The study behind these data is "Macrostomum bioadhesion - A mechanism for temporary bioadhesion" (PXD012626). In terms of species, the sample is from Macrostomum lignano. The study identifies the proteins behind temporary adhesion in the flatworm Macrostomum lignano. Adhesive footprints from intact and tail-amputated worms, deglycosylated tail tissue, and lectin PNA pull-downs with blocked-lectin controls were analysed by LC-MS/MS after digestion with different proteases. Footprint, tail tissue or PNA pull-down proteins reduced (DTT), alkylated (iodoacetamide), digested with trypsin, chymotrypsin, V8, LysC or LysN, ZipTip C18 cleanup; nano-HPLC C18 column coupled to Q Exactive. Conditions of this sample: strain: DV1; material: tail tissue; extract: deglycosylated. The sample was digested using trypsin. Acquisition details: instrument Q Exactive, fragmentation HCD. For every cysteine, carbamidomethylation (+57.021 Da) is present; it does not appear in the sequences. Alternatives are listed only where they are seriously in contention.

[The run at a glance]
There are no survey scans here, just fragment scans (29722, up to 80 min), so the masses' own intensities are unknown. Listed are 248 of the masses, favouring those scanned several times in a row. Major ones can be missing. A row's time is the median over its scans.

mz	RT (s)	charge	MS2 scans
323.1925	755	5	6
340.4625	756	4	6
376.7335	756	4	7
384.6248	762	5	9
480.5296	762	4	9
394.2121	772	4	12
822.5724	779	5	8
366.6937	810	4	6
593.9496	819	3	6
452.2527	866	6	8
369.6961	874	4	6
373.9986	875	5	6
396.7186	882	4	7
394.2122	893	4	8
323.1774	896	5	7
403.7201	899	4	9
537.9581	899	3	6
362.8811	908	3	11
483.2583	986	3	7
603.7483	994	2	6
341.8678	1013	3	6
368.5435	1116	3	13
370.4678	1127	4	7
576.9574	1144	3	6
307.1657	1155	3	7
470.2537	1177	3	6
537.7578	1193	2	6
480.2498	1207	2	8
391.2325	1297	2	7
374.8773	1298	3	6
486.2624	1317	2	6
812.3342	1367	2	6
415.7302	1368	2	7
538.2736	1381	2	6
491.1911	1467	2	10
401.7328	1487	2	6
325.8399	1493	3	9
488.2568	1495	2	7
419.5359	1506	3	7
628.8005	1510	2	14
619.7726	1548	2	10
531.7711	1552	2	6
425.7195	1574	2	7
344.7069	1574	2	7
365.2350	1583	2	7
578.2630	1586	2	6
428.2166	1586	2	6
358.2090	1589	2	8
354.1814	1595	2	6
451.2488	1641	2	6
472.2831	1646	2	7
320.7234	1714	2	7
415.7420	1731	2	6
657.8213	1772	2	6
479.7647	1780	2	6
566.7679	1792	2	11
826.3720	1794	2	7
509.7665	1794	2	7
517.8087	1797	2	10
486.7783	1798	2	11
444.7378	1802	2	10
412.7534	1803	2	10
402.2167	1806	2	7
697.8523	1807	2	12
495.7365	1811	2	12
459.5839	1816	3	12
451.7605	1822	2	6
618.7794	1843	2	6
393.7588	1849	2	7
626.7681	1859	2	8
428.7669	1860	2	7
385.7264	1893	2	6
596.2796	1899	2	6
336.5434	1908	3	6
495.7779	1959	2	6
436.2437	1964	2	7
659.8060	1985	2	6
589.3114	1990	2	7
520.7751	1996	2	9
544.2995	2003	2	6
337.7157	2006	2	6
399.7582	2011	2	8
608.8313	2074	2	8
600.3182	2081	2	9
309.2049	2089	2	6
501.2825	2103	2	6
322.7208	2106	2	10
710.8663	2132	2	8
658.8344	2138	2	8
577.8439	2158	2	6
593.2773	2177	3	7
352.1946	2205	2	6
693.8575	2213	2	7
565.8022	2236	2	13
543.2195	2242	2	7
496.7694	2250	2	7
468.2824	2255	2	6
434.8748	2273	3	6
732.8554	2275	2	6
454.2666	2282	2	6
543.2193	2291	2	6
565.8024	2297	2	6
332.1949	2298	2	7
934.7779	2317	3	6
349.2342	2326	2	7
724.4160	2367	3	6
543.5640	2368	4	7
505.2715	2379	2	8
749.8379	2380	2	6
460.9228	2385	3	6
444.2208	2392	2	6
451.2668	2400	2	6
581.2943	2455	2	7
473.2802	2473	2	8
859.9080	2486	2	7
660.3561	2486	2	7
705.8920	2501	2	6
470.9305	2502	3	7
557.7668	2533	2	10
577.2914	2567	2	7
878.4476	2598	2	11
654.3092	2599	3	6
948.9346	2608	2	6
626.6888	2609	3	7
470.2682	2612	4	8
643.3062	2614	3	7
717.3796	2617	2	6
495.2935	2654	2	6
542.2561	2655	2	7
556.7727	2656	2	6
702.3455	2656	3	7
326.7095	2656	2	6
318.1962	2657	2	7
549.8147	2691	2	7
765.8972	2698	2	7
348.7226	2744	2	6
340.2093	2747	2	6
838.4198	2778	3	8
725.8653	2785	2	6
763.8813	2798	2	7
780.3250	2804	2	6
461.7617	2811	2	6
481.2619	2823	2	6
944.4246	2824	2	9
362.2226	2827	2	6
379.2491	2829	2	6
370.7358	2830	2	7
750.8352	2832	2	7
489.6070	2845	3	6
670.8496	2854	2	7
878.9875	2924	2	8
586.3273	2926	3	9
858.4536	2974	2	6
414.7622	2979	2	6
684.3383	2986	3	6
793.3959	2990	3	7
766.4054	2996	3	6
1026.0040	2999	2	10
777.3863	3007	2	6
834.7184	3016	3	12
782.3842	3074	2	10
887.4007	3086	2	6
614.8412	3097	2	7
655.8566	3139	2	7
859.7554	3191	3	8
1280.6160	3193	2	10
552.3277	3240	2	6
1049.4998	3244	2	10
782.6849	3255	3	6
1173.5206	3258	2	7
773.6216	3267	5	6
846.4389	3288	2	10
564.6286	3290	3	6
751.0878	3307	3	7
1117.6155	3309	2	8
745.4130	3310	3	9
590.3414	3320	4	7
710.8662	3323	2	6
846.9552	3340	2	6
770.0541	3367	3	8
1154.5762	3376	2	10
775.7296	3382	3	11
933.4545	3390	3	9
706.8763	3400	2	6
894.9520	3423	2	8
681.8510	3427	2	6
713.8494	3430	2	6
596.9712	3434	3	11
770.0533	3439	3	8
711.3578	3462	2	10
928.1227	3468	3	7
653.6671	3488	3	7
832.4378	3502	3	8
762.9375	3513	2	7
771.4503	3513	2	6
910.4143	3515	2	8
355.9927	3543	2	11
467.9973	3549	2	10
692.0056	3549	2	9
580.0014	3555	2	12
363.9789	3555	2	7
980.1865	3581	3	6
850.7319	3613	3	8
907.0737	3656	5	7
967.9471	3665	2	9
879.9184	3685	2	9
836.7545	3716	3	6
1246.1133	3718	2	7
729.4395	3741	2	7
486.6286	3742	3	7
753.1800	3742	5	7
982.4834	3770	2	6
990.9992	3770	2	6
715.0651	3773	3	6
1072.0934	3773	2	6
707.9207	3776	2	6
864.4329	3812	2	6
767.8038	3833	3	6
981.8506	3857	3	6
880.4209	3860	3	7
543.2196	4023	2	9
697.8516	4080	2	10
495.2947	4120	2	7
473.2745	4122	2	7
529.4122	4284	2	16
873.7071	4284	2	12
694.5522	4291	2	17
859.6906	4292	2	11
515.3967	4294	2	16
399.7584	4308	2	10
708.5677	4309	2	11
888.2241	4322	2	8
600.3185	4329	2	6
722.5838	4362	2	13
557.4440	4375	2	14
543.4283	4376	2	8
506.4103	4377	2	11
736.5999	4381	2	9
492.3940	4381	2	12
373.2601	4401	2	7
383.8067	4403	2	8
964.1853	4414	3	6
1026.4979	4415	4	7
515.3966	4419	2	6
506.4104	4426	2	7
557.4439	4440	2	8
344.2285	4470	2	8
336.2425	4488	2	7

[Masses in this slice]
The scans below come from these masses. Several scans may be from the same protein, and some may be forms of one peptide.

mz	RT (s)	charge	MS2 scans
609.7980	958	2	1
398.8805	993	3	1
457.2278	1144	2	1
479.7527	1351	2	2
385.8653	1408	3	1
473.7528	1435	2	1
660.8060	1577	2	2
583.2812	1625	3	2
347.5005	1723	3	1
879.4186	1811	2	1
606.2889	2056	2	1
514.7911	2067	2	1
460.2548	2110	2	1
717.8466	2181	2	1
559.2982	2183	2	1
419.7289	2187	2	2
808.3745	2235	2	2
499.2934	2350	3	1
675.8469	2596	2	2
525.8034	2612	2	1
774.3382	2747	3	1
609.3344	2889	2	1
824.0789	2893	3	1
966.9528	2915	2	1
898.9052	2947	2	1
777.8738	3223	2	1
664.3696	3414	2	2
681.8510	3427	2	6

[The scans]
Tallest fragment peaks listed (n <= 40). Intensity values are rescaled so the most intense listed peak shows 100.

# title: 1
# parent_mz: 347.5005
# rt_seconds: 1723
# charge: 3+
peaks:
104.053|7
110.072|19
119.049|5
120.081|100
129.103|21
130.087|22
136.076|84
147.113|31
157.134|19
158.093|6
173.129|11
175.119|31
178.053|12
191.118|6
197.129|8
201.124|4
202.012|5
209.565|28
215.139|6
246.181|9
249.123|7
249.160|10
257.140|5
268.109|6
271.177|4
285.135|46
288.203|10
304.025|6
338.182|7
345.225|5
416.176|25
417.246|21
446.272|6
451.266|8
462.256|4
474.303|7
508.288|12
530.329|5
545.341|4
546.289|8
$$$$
Peak assignments:
y1 +K 147.113
y2 +V 246.181
y4 +DT 462.256
b2 +FH 285.135
b3 +M 416.176
y1-H2O 129.103
y1-NH3 130.087
a2 257.140
internal TV-CO 173.129
internal TV 201.124
immonium M 104.053
immonium H 110.072
immonium F 120.081
immonium Y 136.076
Proposed peptide: FHMYDTVK
ID confidence: almost certain

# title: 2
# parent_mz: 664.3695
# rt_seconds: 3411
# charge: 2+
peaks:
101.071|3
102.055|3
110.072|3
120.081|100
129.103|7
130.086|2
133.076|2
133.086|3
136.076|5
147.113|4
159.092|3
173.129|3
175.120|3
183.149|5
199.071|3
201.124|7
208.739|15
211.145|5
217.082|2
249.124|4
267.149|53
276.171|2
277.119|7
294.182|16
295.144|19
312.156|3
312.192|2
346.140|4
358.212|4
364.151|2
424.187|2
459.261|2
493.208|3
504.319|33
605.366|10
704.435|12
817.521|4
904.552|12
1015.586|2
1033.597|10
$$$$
Peak assignments:
y1 +K 147.113
y2 +F 294.182
y4 +PI 504.319
y5 +T 605.366
y6 +V 704.435
y7 +I 817.521
y8 +S 904.552
y9 +E 1033.597
b2 +FF 295.144
b3 +E 424.187
y1-H2O 129.103
y1-NH3 130.086
y2-H2O 276.171
y9-H2O 1015.586
b4-H2O 493.208
a2 267.149
internal SI-CO 173.129
internal PI-CO 183.149
internal ES-H2O 199.071
internal SI 201.124
internal PI 211.145
internal ES 217.082
internal FE-CO 249.124
internal FE 277.119
internal TPI 312.192
internal FES-H2O 346.140
internal PIF 358.212
internal FES 364.151
internal TPIF 459.261
immonium E 102.055
immonium F 120.081
Proposed peptide: FFESIVTPIFK
ID confidence: almost certain

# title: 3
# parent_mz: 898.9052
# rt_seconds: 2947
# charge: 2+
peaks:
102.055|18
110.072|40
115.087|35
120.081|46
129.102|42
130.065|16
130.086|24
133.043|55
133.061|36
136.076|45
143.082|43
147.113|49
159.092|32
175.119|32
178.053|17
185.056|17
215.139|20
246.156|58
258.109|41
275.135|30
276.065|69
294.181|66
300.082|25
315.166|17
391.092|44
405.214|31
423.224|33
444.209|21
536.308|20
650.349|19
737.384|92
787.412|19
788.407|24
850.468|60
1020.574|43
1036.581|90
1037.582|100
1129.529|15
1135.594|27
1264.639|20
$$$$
Peak assignments:
y1 +K 147.113
y2 +F 294.181
y3 +E 423.224
y4 +L 536.308
y5 +N 650.349
y6 +S 737.384
y7 +I 850.468
y9 +GL 1020.574
y10 +D 1135.594
y11 +E 1264.639
b2 +AA 143.082
b3 +D 258.109
y1-H2O 129.102
y1-NH3 130.086
y3-H2O 405.214
a2 115.087
internal DC 276.065
internal ISN 315.166
internal DCD 391.092
internal SNLE 444.209
immonium E 102.055
immonium F 120.081
immonium C(cam) 133.043
Proposed peptide: AADCDEDGLISNLEFK
ID confidence: almost certain

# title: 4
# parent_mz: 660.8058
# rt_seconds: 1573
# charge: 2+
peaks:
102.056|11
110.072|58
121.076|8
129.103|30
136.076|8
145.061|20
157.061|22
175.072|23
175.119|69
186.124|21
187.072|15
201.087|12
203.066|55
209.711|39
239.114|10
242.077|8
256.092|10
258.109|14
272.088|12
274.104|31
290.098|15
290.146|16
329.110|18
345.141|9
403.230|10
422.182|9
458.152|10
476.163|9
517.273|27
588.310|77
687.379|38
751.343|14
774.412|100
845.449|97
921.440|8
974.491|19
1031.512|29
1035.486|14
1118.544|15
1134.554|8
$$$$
Peak assignments:
y1 +R 175.119
y2 +D 290.146
y3 +I 403.230
y4 +N 517.273
y5 +A 588.310
y6 +V 687.379
y7 +S 774.412
y8 +A 845.449
y9 +E 974.491
y10 +G 1031.512
y11 +S 1118.544
b2 +SD 203.066
b3 +S 290.098
b5 +GE 476.163
b3-H2O 272.088
b4-H2O 329.110
b5-H2O 458.152
a2 175.072
internal SG 145.061
internal GE 187.072
internal EA 201.087
internal SGE-H2O 256.092
internal GEA 258.109
internal SGE 274.104
internal SGEA 345.141
immonium E 102.056
Proposed peptide: SDSGEASVANIDR
ID confidence: almost certain

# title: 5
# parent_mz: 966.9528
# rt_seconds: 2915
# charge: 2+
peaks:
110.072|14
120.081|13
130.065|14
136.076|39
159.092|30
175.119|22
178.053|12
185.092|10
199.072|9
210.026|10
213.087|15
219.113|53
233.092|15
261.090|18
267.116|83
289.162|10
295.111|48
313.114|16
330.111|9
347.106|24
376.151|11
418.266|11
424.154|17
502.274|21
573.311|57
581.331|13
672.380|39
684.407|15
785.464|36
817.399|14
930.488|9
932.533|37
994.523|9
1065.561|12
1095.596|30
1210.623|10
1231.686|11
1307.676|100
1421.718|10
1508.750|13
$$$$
Peak assignments: no ion series assigned
Proposed peptide: no confident match

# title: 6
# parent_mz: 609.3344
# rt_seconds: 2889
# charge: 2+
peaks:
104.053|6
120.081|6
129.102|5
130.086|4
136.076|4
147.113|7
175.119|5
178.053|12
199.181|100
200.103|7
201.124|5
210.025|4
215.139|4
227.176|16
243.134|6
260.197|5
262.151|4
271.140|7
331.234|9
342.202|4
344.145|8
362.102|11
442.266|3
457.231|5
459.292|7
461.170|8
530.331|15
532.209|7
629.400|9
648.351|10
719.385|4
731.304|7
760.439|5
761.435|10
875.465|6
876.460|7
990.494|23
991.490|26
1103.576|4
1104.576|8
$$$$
Peak assignments:
y1 +K 147.113
y2 +L 260.197
y3 +A 331.234
y4 +Q 459.292
y5 +A 530.331
y6 +V 629.400
y7 +M 760.439
y8 +D 875.465
y9 +D 990.494
y10 +I 1103.576
b2 +LI 227.176
b3 +D 342.202
b4 +D 457.231
y1-H2O 129.102
y1-NH3 130.086
y4-NH3 442.266
a2 199.181
internal AQ 200.103
internal AQA 271.140
internal IDD 344.145
internal DDM 362.102
internal DDMV 461.170
immonium M 104.053
y9 13C 991.490
y10 13C 1104.576
Proposed peptide: LIDDMVAQALK with an M+1 precursor
ID confidence: highly likely

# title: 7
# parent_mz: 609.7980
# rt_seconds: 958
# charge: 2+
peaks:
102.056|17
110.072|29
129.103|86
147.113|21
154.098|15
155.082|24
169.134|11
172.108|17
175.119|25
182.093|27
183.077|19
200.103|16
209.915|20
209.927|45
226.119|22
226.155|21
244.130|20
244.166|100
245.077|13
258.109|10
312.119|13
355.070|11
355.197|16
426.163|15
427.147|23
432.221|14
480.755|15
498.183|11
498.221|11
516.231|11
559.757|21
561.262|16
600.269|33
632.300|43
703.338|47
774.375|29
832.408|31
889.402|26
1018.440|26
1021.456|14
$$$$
Peak assignments:
y1 +K 147.113
y2 +P 244.166
y7 832.408
y8^2 +K 480.755
b4 516.231
y1-H2O 129.103
y2-H2O 226.155
y3-H2O 355.197
b4-H2O 498.221
immonium E 102.056
Proposed peptide: [+42.0106]-TDKETTQEPK
ID confidence: almost certain

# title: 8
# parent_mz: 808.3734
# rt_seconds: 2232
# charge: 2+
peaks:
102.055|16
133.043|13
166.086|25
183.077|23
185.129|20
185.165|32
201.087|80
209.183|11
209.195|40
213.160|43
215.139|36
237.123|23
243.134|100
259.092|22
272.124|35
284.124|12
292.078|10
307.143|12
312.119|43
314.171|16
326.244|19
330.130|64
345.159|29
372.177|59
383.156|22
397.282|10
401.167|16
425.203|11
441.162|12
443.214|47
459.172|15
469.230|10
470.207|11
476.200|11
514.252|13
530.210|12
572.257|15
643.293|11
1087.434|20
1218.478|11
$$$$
Peak assignments:
y2 +CK 307.143
y3 +Y 470.207
y10 1087.434
y11 +M 1218.478
b2 +VI 213.160
b3 +I 326.244
b4 +A 397.282
a2 185.165
immonium C(cam) 133.043
Proposed peptide: VIIAMGSATDADYCK with an M+1 precursor
ID confidence: more likely than not

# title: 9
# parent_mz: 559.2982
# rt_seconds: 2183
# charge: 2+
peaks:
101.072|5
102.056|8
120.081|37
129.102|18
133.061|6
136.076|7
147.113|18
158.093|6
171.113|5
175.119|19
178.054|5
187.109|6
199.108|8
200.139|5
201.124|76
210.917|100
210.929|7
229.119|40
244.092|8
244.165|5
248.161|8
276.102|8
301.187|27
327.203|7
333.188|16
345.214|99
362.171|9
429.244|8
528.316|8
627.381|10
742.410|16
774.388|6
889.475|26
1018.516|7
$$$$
Peak assignments:
y1 +K 147.113
y2 +P 244.165
y3 +G 301.187
y4 +Q 429.244
y5 +V 528.316
y6 +V 627.381
y7 +D 742.410
y8 +F 889.475
y9 +E 1018.516
b2 +VE 229.119
y1-H2O 129.102
a2 201.124
internal VVQ 327.203
internal FDV 362.171
immonium Q 101.072
immonium E 102.056
immonium F 120.081
Proposed peptide: VEFDVVQGPK
ID confidence: almost certain

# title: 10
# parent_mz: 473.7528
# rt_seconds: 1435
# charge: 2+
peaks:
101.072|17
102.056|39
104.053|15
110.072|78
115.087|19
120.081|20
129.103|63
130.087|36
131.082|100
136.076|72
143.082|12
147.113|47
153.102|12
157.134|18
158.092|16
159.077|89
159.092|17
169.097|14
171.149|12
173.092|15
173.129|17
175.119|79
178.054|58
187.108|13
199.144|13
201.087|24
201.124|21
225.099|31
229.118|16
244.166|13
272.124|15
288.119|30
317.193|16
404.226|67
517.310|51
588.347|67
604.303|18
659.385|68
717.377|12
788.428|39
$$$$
Peak assignments:
y1 +R 175.119
y3 +AA 317.193
y4 +S 404.226
y5 +L 517.310
y6 +A 588.347
y7 +A 659.385
y8 +E 788.428
b2 +SA 159.077
b3 +E 288.119
y1-NH3 158.092
a2 131.082
internal AA-CO 115.087
internal AA 143.082
internal AE-CO 173.092
internal LS-CO 173.129
internal AE 201.087
internal LS 201.124
internal AEA 272.124
immonium E 102.056
Proposed peptide: SAEAALSAAR
ID confidence: almost certain

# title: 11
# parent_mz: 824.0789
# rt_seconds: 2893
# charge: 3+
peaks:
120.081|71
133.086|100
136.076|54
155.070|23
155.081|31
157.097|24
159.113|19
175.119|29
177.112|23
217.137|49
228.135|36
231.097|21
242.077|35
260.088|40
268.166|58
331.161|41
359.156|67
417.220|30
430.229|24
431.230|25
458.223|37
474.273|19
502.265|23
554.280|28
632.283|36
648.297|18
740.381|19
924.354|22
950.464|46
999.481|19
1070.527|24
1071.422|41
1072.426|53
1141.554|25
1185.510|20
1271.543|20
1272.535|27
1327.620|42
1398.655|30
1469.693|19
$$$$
Peak assignments:
y1 +R 175.119
y4 +GAN 417.220
y5 +H 554.280
y7 +SV 740.381
y9 +CV 999.481
y11 +AA 1141.554
y13 +GE 1327.620
y14 +A 1398.655
y15 +A 1469.693
y19^2 950.464
b3 +GSD 260.088
b4 +V 359.156
b5 +V 458.223
b3-H2O 242.077
a4 331.161
a5 430.229
internal IPG 268.166
internal PGLY 431.230
internal PGLYA 502.265
immonium Y 136.076
Proposed peptide: GSDVVIPGLYAAGEAACVSVHGANR
ID confidence: almost certain

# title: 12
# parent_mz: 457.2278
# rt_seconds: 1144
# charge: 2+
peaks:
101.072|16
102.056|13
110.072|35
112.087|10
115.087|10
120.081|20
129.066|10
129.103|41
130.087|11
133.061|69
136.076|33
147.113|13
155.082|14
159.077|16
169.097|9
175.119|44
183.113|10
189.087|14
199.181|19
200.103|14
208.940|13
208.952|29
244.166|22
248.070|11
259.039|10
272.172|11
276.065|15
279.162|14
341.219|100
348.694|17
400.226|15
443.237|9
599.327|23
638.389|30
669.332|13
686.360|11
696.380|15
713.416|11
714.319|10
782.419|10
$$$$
Peak assignments:
y1 +K 147.113
y2 +P 244.166
y3 +P 341.219
y6 +PTV 638.389
b2 +DC 276.065
y1-H2O 129.103
y1-NH3 130.087
a2 248.070
Proposed peptide: DCPTVPPK
ID confidence: more likely than not

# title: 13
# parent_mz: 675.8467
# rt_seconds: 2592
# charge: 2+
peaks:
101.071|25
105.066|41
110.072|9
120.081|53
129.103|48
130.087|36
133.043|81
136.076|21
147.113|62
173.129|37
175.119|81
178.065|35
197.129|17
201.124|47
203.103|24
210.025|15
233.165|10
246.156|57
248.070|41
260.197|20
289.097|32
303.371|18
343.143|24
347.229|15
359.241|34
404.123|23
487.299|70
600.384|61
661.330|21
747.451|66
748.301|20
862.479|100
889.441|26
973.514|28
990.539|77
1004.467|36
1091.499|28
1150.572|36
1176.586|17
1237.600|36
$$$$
Peak assignments:
y1 +R 175.119
y2 +A 246.156
y3 +I 359.241
y4 +Q 487.299
y5 +I 600.384
y6 +F 747.451
y7 +D 862.479
y8 +Q 990.539
y9 +C 1150.572
y10 +S 1237.600
b2 +IS 201.124
y8-NH3 973.514
b3-H2O 343.143
a2 173.129
internal SC 248.070
internal CQ 289.097
internal CQD 404.123
immonium Q 101.071
immonium F 120.081
immonium C(cam) 133.043
Proposed peptide: ISCQDFIQIAR
ID confidence: almost certain

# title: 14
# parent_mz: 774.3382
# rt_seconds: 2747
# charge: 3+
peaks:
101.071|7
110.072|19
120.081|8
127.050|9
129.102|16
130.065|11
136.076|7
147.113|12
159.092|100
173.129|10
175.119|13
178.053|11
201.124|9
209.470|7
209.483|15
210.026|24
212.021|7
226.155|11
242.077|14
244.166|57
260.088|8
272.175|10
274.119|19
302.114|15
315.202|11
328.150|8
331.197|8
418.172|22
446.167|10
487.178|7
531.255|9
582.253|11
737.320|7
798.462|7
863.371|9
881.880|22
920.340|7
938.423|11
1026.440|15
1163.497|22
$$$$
Peak assignments:
y1 +K 147.113
y2 +P 244.166
y3 +A 315.202
y7 863.371
y8 +Y 1026.440
y9 +H 1163.497
y9^2 582.253
y15^2 881.880
y16^2 +L 938.423
b3 +GSD 260.088
b4 +W 446.167
y1-H2O 129.102
y2-H2O 226.155
b2-H2O 127.050
b3-H2O 242.077
a4 418.172
internal DW-CO 274.119
internal DW 302.114
immonium Q 101.071
immonium H 110.072
immonium Y 136.076
immonium W 159.092
Proposed peptide: GSDWLGDQDAIHYMCEQAPK
ID confidence: highly likely

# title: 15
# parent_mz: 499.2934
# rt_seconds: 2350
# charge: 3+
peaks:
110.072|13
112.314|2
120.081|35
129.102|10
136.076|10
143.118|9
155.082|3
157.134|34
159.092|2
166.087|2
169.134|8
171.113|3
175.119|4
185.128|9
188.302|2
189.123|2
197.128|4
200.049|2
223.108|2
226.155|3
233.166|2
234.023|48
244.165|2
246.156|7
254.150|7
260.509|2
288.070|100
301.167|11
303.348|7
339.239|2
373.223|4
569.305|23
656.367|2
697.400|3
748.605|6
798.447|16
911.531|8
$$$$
Peak assignments:
y1 +R 175.119
y2 +A 246.156
y5 +PPE 569.305
y6 +K 697.400
y7 +T 798.447
y8 +I 911.531
b2 +AL 185.128
a2 157.134
internal GPV 254.150
immonium F 120.081
Proposed peptide: ALFGPVITKPPEAR
ID confidence: almost certain

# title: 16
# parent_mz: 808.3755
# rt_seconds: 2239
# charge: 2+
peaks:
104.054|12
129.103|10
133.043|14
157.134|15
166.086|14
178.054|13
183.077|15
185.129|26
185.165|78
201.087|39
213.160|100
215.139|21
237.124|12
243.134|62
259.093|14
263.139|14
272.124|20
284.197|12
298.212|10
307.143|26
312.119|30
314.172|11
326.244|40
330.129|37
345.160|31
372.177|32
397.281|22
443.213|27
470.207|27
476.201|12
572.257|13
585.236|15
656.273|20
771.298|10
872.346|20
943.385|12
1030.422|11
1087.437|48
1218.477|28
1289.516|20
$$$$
Peak assignments:
y2 +CK 307.143
y3 +Y 470.207
y4 +D 585.236
y5 +A 656.273
y6 +D 771.298
y7 +T 872.346
y8 +A 943.385
y9 +S 1030.422
y10 +G 1087.437
y11 +M 1218.477
y12 +A 1289.516
b2 +VI 213.160
b3 +I 326.244
b4 +A 397.281
y1-H2O 129.103
a2 185.165
internal IA-CO 157.134
internal IA 185.129
internal IIA 298.212
immonium M 104.054
immonium C(cam) 133.043
Proposed peptide: VIIAMGSATDADYCK with an M+1 precursor
ID confidence: highly likely

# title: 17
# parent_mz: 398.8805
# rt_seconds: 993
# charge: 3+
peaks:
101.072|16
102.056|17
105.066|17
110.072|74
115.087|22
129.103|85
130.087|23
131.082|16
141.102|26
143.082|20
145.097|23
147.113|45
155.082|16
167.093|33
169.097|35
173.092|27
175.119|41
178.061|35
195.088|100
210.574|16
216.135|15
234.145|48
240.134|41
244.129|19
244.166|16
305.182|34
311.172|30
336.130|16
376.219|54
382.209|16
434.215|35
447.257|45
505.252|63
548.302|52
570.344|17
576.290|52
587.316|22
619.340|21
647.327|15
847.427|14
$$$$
Peak assignments:
y1 +K 147.113
y2 +S 234.145
y3 +A 305.182
y4 +A 376.219
y5 +A 447.257
y6 +T 548.302
y7 +A 619.340
b2 +GH 195.088
b5 +PAA 434.215
b6 +A 505.252
b7 +A 576.290
b8 +A 647.327
y1-H2O 129.103
y1-NH3 130.087
y2-H2O 216.135
a2 167.093
internal AA-CO 115.087
internal PA-CO 141.102
internal AA 143.082
internal AT-CO 145.097
internal AT-H2O 155.082
internal PA 169.097
internal AT 173.092
internal PAA 240.134
internal AAT 244.129
internal PAAA 311.172
internal PAAAA 382.209
immonium H 110.072
Proposed peptide: GHPAAAAATAAASK
ID confidence: almost certain

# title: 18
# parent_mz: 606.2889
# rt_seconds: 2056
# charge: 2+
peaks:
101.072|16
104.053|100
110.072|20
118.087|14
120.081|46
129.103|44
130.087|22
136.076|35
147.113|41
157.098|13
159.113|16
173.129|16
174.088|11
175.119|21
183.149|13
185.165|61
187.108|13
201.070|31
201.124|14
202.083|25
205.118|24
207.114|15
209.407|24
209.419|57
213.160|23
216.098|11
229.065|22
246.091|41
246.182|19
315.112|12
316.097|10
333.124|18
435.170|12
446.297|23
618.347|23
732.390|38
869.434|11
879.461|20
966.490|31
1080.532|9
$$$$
Peak assignments:
y1 +K 147.113
y2 +V 246.182
y4 +SL 446.297
y6 +GD 618.347
y7 +N 732.390
y8 +F 879.461
y9 +S 966.490
y10 +N 1080.532
b2 +MN 246.091
b3 +S 333.124
y1-H2O 129.103
y1-NH3 130.087
b2-NH3 229.065
b3-H2O 315.112
b3-NH3 316.097
internal SL-CO 173.129
internal NS-CO 174.088
internal LV-CO 185.165
internal SL 201.124
internal NS 202.083
internal LV 213.160
immonium M 104.053
immonium F 120.081
Proposed peptide: MNSFNGDSLVK
ID confidence: almost certain

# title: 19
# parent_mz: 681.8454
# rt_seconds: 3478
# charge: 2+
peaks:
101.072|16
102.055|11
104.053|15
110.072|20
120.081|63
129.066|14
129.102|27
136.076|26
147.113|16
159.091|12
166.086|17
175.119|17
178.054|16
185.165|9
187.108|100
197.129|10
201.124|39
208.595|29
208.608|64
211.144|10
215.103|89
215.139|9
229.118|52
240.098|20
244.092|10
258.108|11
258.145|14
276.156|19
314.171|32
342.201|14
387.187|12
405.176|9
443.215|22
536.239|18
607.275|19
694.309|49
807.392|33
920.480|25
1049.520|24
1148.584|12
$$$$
Peak assignments: no ion series assigned
Proposed peptide: no peptide assigned

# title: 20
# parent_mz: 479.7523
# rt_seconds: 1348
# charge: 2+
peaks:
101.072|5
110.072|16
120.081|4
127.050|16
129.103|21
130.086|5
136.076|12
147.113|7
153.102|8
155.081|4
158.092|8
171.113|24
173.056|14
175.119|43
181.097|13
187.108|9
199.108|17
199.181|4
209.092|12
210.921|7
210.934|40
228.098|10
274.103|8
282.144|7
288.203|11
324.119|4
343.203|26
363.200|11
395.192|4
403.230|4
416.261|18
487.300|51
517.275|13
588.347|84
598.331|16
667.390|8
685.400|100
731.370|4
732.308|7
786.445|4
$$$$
Peak assignments:
y1 +R 175.119
y2 +L 288.203
y3 +Q 416.261
y4 +A 487.300
y5 +T 588.347
y6 +P 685.400
y6^2 343.203
y7 +T 786.445
b2 +GD 173.056
b3 +T 274.103
y1-NH3 158.092
y6-H2O 667.390
internal TP-CO 171.113
internal TP-H2O 181.097
internal TP 199.108
immonium Q 101.072
Proposed peptide: GDTPTAQLR
ID confidence: almost certain

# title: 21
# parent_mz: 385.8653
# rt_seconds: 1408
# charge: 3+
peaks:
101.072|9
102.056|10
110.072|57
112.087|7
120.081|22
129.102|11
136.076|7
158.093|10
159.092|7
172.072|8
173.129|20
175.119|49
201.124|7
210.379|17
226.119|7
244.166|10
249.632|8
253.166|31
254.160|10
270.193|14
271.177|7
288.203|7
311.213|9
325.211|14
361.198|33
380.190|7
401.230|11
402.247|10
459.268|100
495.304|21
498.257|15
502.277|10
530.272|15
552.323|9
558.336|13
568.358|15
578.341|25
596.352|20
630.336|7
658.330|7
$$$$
Peak assignments:
y1 +R 175.119
y2 +W 361.198
y3 +H 498.257
y3^2 249.632
b2 +RP 254.160
b3 +F 401.230
b4 +E 530.272
b5 +Q 658.330
y1-NH3 158.093
a4 502.277
a5 630.336
precursor-NH3^3 380.190
immonium Q 101.072
immonium E 102.056
immonium H 110.072
immonium R-NH3 112.087
immonium F 120.081
immonium W 159.092
Proposed peptide: RPFEQHWR
ID confidence: almost certain
Likely interfering peptide: LRPAGTVGNIR, 3+, precursor 385.23. Ions: b2 270.193, y2 288.203, y3 402.247, y4 459.268, b5 495.304, y5 558.336, b6 596.352

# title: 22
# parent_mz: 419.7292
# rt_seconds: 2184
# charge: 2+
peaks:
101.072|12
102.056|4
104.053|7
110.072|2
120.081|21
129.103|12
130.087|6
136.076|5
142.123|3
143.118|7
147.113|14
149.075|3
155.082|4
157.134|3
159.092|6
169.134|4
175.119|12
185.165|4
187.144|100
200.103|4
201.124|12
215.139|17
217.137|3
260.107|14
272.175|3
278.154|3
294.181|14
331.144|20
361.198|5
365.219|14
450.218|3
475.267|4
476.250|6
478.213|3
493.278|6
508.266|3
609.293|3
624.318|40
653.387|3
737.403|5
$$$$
Peak assignments:
y1 +K 147.113
y2 +F 294.181
y3 +A 365.219
y4 +Q 493.278
y5 +M 624.318
y6 +L 737.403
b2 +TL 215.139
y1-H2O 129.103
y1-NH3 130.087
y4-H2O 475.267
y4-NH3 476.250
a2 187.144
internal QA 200.103
internal MQ 260.107
internal MQA 331.144
internal MQAF 478.213
immonium Q 101.072
immonium M 104.053
immonium F 120.081
Proposed peptide: TLMQAFK
ID confidence: almost certain

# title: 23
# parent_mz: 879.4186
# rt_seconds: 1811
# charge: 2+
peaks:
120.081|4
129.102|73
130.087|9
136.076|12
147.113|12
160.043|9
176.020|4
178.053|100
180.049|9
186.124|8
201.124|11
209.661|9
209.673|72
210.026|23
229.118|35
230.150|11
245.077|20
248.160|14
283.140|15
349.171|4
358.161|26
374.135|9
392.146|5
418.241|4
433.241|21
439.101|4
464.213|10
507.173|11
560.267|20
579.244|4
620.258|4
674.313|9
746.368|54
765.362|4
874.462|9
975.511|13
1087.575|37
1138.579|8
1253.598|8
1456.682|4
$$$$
Peak assignments:
y1 +K 147.113
y2 +T 248.160
y4 +GQ 433.241
y7 +PTD 746.368
y8 +K 874.462
y9 +T 975.511
y10 +Y 1138.579
y11 +D 1253.598
y13^2 +EF 765.362
b2 +ID 229.118
b3 +E 358.161
b5 +FD 620.258
y1-H2O 129.102
y1-NH3 130.087
y2-H2O 230.150
a2 201.124
internal DEF-H2O 374.135
internal DEF 392.146
internal DEFD 507.173
immonium F 120.081
immonium Y 136.076
Proposed peptide: IDEFDYTKPTDGQTK
ID confidence: almost certain

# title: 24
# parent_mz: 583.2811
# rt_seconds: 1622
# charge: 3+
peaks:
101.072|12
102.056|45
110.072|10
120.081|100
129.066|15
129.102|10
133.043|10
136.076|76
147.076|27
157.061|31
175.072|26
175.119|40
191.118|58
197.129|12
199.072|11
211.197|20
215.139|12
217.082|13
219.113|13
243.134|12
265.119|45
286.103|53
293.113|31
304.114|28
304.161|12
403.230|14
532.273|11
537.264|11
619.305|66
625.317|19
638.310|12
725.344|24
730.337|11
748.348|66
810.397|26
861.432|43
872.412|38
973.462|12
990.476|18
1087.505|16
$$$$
Peak assignments:
y1 +R 175.119
y6 625.317
y8 +GQ 810.397
y9 +Y 973.462
y10 +N 1087.505
b2 +AF 219.113
a2 191.118
immonium Q 101.072
immonium H 110.072
immonium F 120.081
immonium Y 136.076
Proposed peptide: AFGGQSINYGQGGQAHR
ID confidence: highly likely

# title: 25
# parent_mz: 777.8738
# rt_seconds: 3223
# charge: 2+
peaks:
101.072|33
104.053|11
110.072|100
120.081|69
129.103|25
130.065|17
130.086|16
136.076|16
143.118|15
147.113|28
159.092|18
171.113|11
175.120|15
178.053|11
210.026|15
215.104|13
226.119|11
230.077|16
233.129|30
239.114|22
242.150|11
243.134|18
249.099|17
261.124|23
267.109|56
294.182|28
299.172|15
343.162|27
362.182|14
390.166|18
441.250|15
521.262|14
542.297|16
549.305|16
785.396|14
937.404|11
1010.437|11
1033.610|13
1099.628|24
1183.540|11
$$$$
Peak assignments:
y1 +K 147.113
y2 +F 294.182
y3 +F 441.250
y4 +T 542.297
y6 +GW 785.396
b2 +HE 267.109
y1-H2O 129.103
y1-NH3 130.086
b2-H2O 249.099
b3-H2O 362.182
a2 239.114
internal EI 243.134
immonium Q 101.072
immonium H 110.072
immonium F 120.081
immonium W 159.092
Proposed peptide: HEIDQFGWTFFK
ID confidence: almost certain

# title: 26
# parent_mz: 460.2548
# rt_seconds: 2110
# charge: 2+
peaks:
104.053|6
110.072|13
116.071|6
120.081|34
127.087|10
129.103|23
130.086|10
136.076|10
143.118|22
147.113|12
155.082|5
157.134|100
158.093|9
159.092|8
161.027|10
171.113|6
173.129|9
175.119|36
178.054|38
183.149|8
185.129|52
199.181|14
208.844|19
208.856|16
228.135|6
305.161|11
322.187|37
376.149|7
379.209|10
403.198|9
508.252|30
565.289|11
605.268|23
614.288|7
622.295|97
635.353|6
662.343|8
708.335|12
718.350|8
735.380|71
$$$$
Peak assignments:
y1 +R 175.119
y2 +F 322.187
y4 +GE 508.252
y5 +N 622.295
y6 +I 735.380
b2 +AL 185.129
y1-NH3 158.093
y2-NH3 305.161
y5-NH3 605.268
y6-NH3 718.350
a2 157.134
internal IN 228.135
immonium F 120.081
Proposed peptide: ALINGEFR
ID confidence: almost certain

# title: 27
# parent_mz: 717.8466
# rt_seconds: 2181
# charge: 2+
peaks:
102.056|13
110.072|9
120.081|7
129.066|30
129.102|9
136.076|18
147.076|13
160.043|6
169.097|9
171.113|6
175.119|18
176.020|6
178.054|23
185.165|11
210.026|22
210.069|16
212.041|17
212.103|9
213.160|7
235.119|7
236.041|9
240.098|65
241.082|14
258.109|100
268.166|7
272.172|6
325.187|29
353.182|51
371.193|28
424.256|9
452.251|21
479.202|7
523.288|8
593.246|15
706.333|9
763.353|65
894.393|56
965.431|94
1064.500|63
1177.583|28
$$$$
Peak assignments:
y1 +R 175.119
y4 +CGS 479.202
y5 +N 593.246
y6 +L 706.333
y7 +G 763.353
y8 +M 894.393
y9 +A 965.431
y10 +V 1064.500
y11 +I 1177.583
b2 +EQ 258.109
b3 +I 371.193
b2-H2O 240.098
b2-NH3 241.082
b3-H2O 353.182
b4-H2O 452.251
b5-H2O 523.288
a1 102.056
internal VA 171.113
internal IV-CO 185.165
internal IV 213.160
Proposed peptide: EQIVAMGLNCGSR
ID confidence: almost certain

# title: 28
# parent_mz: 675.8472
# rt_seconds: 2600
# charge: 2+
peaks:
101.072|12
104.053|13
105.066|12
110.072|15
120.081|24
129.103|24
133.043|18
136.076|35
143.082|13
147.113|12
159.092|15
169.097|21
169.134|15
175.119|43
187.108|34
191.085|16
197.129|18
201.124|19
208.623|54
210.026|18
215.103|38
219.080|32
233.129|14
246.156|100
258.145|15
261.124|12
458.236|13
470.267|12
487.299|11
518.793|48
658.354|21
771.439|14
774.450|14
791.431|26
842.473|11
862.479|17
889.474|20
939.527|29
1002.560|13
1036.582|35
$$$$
The same precursor as scan 13 and at about the same time. The peaks in common include that scan's b2, y1, y2, y4 and y7.
Peak assignments:
y1 +R 175.119
y2 +A 246.156
y4 +QI 487.299
y7 +DFI 862.479
b2 +IS 201.124
immonium Q 101.072
immonium F 120.081
immonium C(cam) 133.043
Proposed peptide: ISCQDFIQIAR
ID confidence: almost certain

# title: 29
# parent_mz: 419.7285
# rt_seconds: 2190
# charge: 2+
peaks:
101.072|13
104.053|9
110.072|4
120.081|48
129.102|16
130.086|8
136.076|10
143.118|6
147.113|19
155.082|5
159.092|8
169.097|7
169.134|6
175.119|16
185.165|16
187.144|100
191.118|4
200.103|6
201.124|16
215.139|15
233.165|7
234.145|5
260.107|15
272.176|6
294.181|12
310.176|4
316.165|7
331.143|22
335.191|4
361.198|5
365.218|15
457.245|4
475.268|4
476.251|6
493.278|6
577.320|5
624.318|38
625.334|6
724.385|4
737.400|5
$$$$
Same precursor as scan 22 and at about the same time. Shared peaks include that scan's b2, y1, y2, y3, y4, y5 and y6.
Peak assignments:
y1 +K 147.113
y2 +F 294.181
y3 +A 365.218
y4 +Q 493.278
y5 +M 624.318
y6 +L 737.400
b2 +TL 215.139
y1-H2O 129.102
y1-NH3 130.086
y4-H2O 475.268
y4-NH3 476.251
a2 187.144
internal QA 200.103
internal MQ 260.107
internal MQA 331.143
immonium Q 101.072
immonium M 104.053
immonium F 120.081
Proposed peptide: TLMQAFK
ID confidence: almost certain

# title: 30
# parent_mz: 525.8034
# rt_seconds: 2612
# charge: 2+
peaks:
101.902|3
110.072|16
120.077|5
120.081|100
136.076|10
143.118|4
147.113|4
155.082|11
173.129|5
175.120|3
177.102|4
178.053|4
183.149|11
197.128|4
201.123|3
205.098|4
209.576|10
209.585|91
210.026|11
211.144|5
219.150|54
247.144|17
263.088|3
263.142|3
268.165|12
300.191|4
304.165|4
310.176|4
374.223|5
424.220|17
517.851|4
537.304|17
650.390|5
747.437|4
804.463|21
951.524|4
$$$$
Peak assignments:
y1 +K 147.113
y2 +Y 310.176
y3 +N 424.220
y4 +I 537.304
y5 +L 650.390
y6 +P 747.437
y6^2 374.223
y7 +G 804.463
y8 +F 951.524
b2 +VF 247.144
b3 +G 304.165
a2 219.150
internal GP 155.082
internal FG-CO 177.102
internal PL-CO 183.149
internal FG 205.098
internal PL 211.144
internal GPL 268.165
immonium F 120.081
immonium Y 136.076
Proposed peptide: VFGPLINYK
ID confidence: almost certain

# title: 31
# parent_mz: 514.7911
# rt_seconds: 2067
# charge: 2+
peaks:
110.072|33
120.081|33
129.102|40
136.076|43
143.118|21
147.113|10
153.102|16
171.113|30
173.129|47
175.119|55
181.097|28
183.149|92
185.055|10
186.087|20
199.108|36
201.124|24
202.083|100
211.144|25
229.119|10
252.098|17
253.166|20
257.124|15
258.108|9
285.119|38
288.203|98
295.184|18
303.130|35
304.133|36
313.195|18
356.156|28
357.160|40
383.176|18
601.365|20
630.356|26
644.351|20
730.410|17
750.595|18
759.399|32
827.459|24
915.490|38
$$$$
Peak assignments:
y1 +R 175.119
y2 +I 288.203
y5 +QVD 630.356
y6 +E 759.399
y8 +GV 915.490
b2 +LG 171.113
b2-H2O 153.102
a2 143.118
Proposed peptide: LGVEQVDIR
ID confidence: almost certain

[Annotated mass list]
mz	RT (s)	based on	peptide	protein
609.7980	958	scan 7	[+42.0106]-TDKETTQEPK	Uncharacterized protein (A0A267DFW0)
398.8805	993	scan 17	GHPAAAAATAAASK	Uncharacterized protein (A0A267F2Q6)
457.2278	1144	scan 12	DCPTVPPK (uncertain)	Succinate dehydrogenase [ubiquinone] flavoprotein subunit, mitochondrial (A0A1I8I2N2), if the peptide is right
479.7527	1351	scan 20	GDTPTAQLR	Succinate dehydrogenase [ubiquinone] flavoprotein subunit, mitochondrial (A0A1I8I2N2)
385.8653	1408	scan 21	RPFEQHWR	Succinate dehydrogenase [ubiquinone] flavoprotein subunit, mitochondrial (A0A1I8I2N2)
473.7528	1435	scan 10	SAEAALSAAR	Uncharacterized protein (A0A267F2Q6)
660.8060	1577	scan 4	SDSGEASVANIDR	Succinate dehydrogenase [ubiquinone] flavoprotein subunit, mitochondrial (A0A1I8I2N2)
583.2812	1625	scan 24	AFGGQSINYGQGGQAHR	Succinate dehydrogenase [ubiquinone] flavoprotein subunit, mitochondrial (A0A1I8I2N2)
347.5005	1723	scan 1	FHMYDTVK	Succinate dehydrogenase [ubiquinone] flavoprotein subunit, mitochondrial (A0A1I8I2N2)
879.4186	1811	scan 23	IDEFDYTKPTDGQTK	Succinate dehydrogenase [ubiquinone] flavoprotein subunit, mitochondrial (A0A1I8I2N2)
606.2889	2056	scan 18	MNSFNGDSLVK	Sarcoplasmic calcium-binding protein (A0A1I8J3F6)
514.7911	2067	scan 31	LGVEQVDIR	Uncharacterized protein (A0A267FJ24)
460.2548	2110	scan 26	ALINGEFR	Sarcoplasmic calcium-binding protein (A0A1I8J3F6)
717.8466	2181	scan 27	EQIVAMGLNCGSR	Uncharacterized protein (A0A267FJ24)
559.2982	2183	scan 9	VEFDVVQGPK	a variant or close relative of Uncharacterized protein (A0A267DFW0)
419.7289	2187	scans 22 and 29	TLMQAFK	Sarcoplasmic calcium-binding protein (A0A1I8J3F6)
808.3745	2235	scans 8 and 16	VIIAMGSATDADYCK with an M+1 precursor	Uncharacterized protein (A0A267FJ24)
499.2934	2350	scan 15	ALFGPVITKPPEAR	Sarcoplasmic calcium-binding protein (A0A1I8J3F6)
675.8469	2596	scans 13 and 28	ISCQDFIQIAR	Sarcoplasmic calcium-binding protein (A0A1I8J3F6)
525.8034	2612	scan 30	VFGPLINYK	a variant or close relative of Sarcoplasmic calcium-binding protein (A0A1I8J3F6)
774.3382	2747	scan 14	GSDWLGDQDAIHYMCEQAPK	Succinate dehydrogenase [ubiquinone] flavoprotein subunit, mitochondrial (A0A1I8I2N2)
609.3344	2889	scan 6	LIDDMVAQALK with an M+1 precursor	isocitrate dehydrogenase (NADP(+)) (A0A1I8IEN0)
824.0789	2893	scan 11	GSDVVIPGLYAAGEAACVSVHGANR	Succinate dehydrogenase [ubiquinone] flavoprotein subunit, mitochondrial (A0A1I8I2N2)
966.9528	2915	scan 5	not assigned	-
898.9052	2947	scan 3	AADCDEDGLISNLEFK	Sarcoplasmic calcium-binding protein (A0A1I8J3F6)
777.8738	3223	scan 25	HEIDQFGWTFFK	Sarcoplasmic calcium-binding protein (A0A1I8J3F6)
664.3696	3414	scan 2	FFESIVTPIFK	Sarcoplasmic calcium-binding protein (A0A1I8J3F6)
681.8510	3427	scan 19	not assigned	-

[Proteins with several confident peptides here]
- Scans 1, 4, 11, 14, 20, 21, 23 and 24: 8 peptides of Succinate dehydrogenase [ubiquinone] flavoprotein subunit, mitochondrial (A0A1I8I2N2). These scans cover residues 835-862, 886-902, 1135-1159, 1194-1206, 1212-1220 and 1309-1331 of its 1995 residues. Scan 12 may belong here too.
- Scans 2, 3, 13, 15, 18, 22, 25, 26, 28, 29 and 30: 9 peptides of Sarcoplasmic calcium-binding protein (A0A1I8J3F6) or of its close relatives.
- Scans 7 and 9: 2 peptides of Uncharacterized protein (BOX15_Mlig010121g1, A0A267DFW0) or of its close relatives.
- Scans 10 and 17: 2 peptides of Uncharacterized protein (BOX15_Mlig013043g1, A0A267F2Q6). These scans cover residues 895-904 and 1180-1193 of its 1317 residues.
- Scans 16, 27 and 31: 3 peptides of Uncharacterized protein (BOX15_Mlig010991g1, A0A267FJ24). These scans cover residues 139-151, 263-277 and 286-294 of its 427 residues. Scan 8 may belong here too.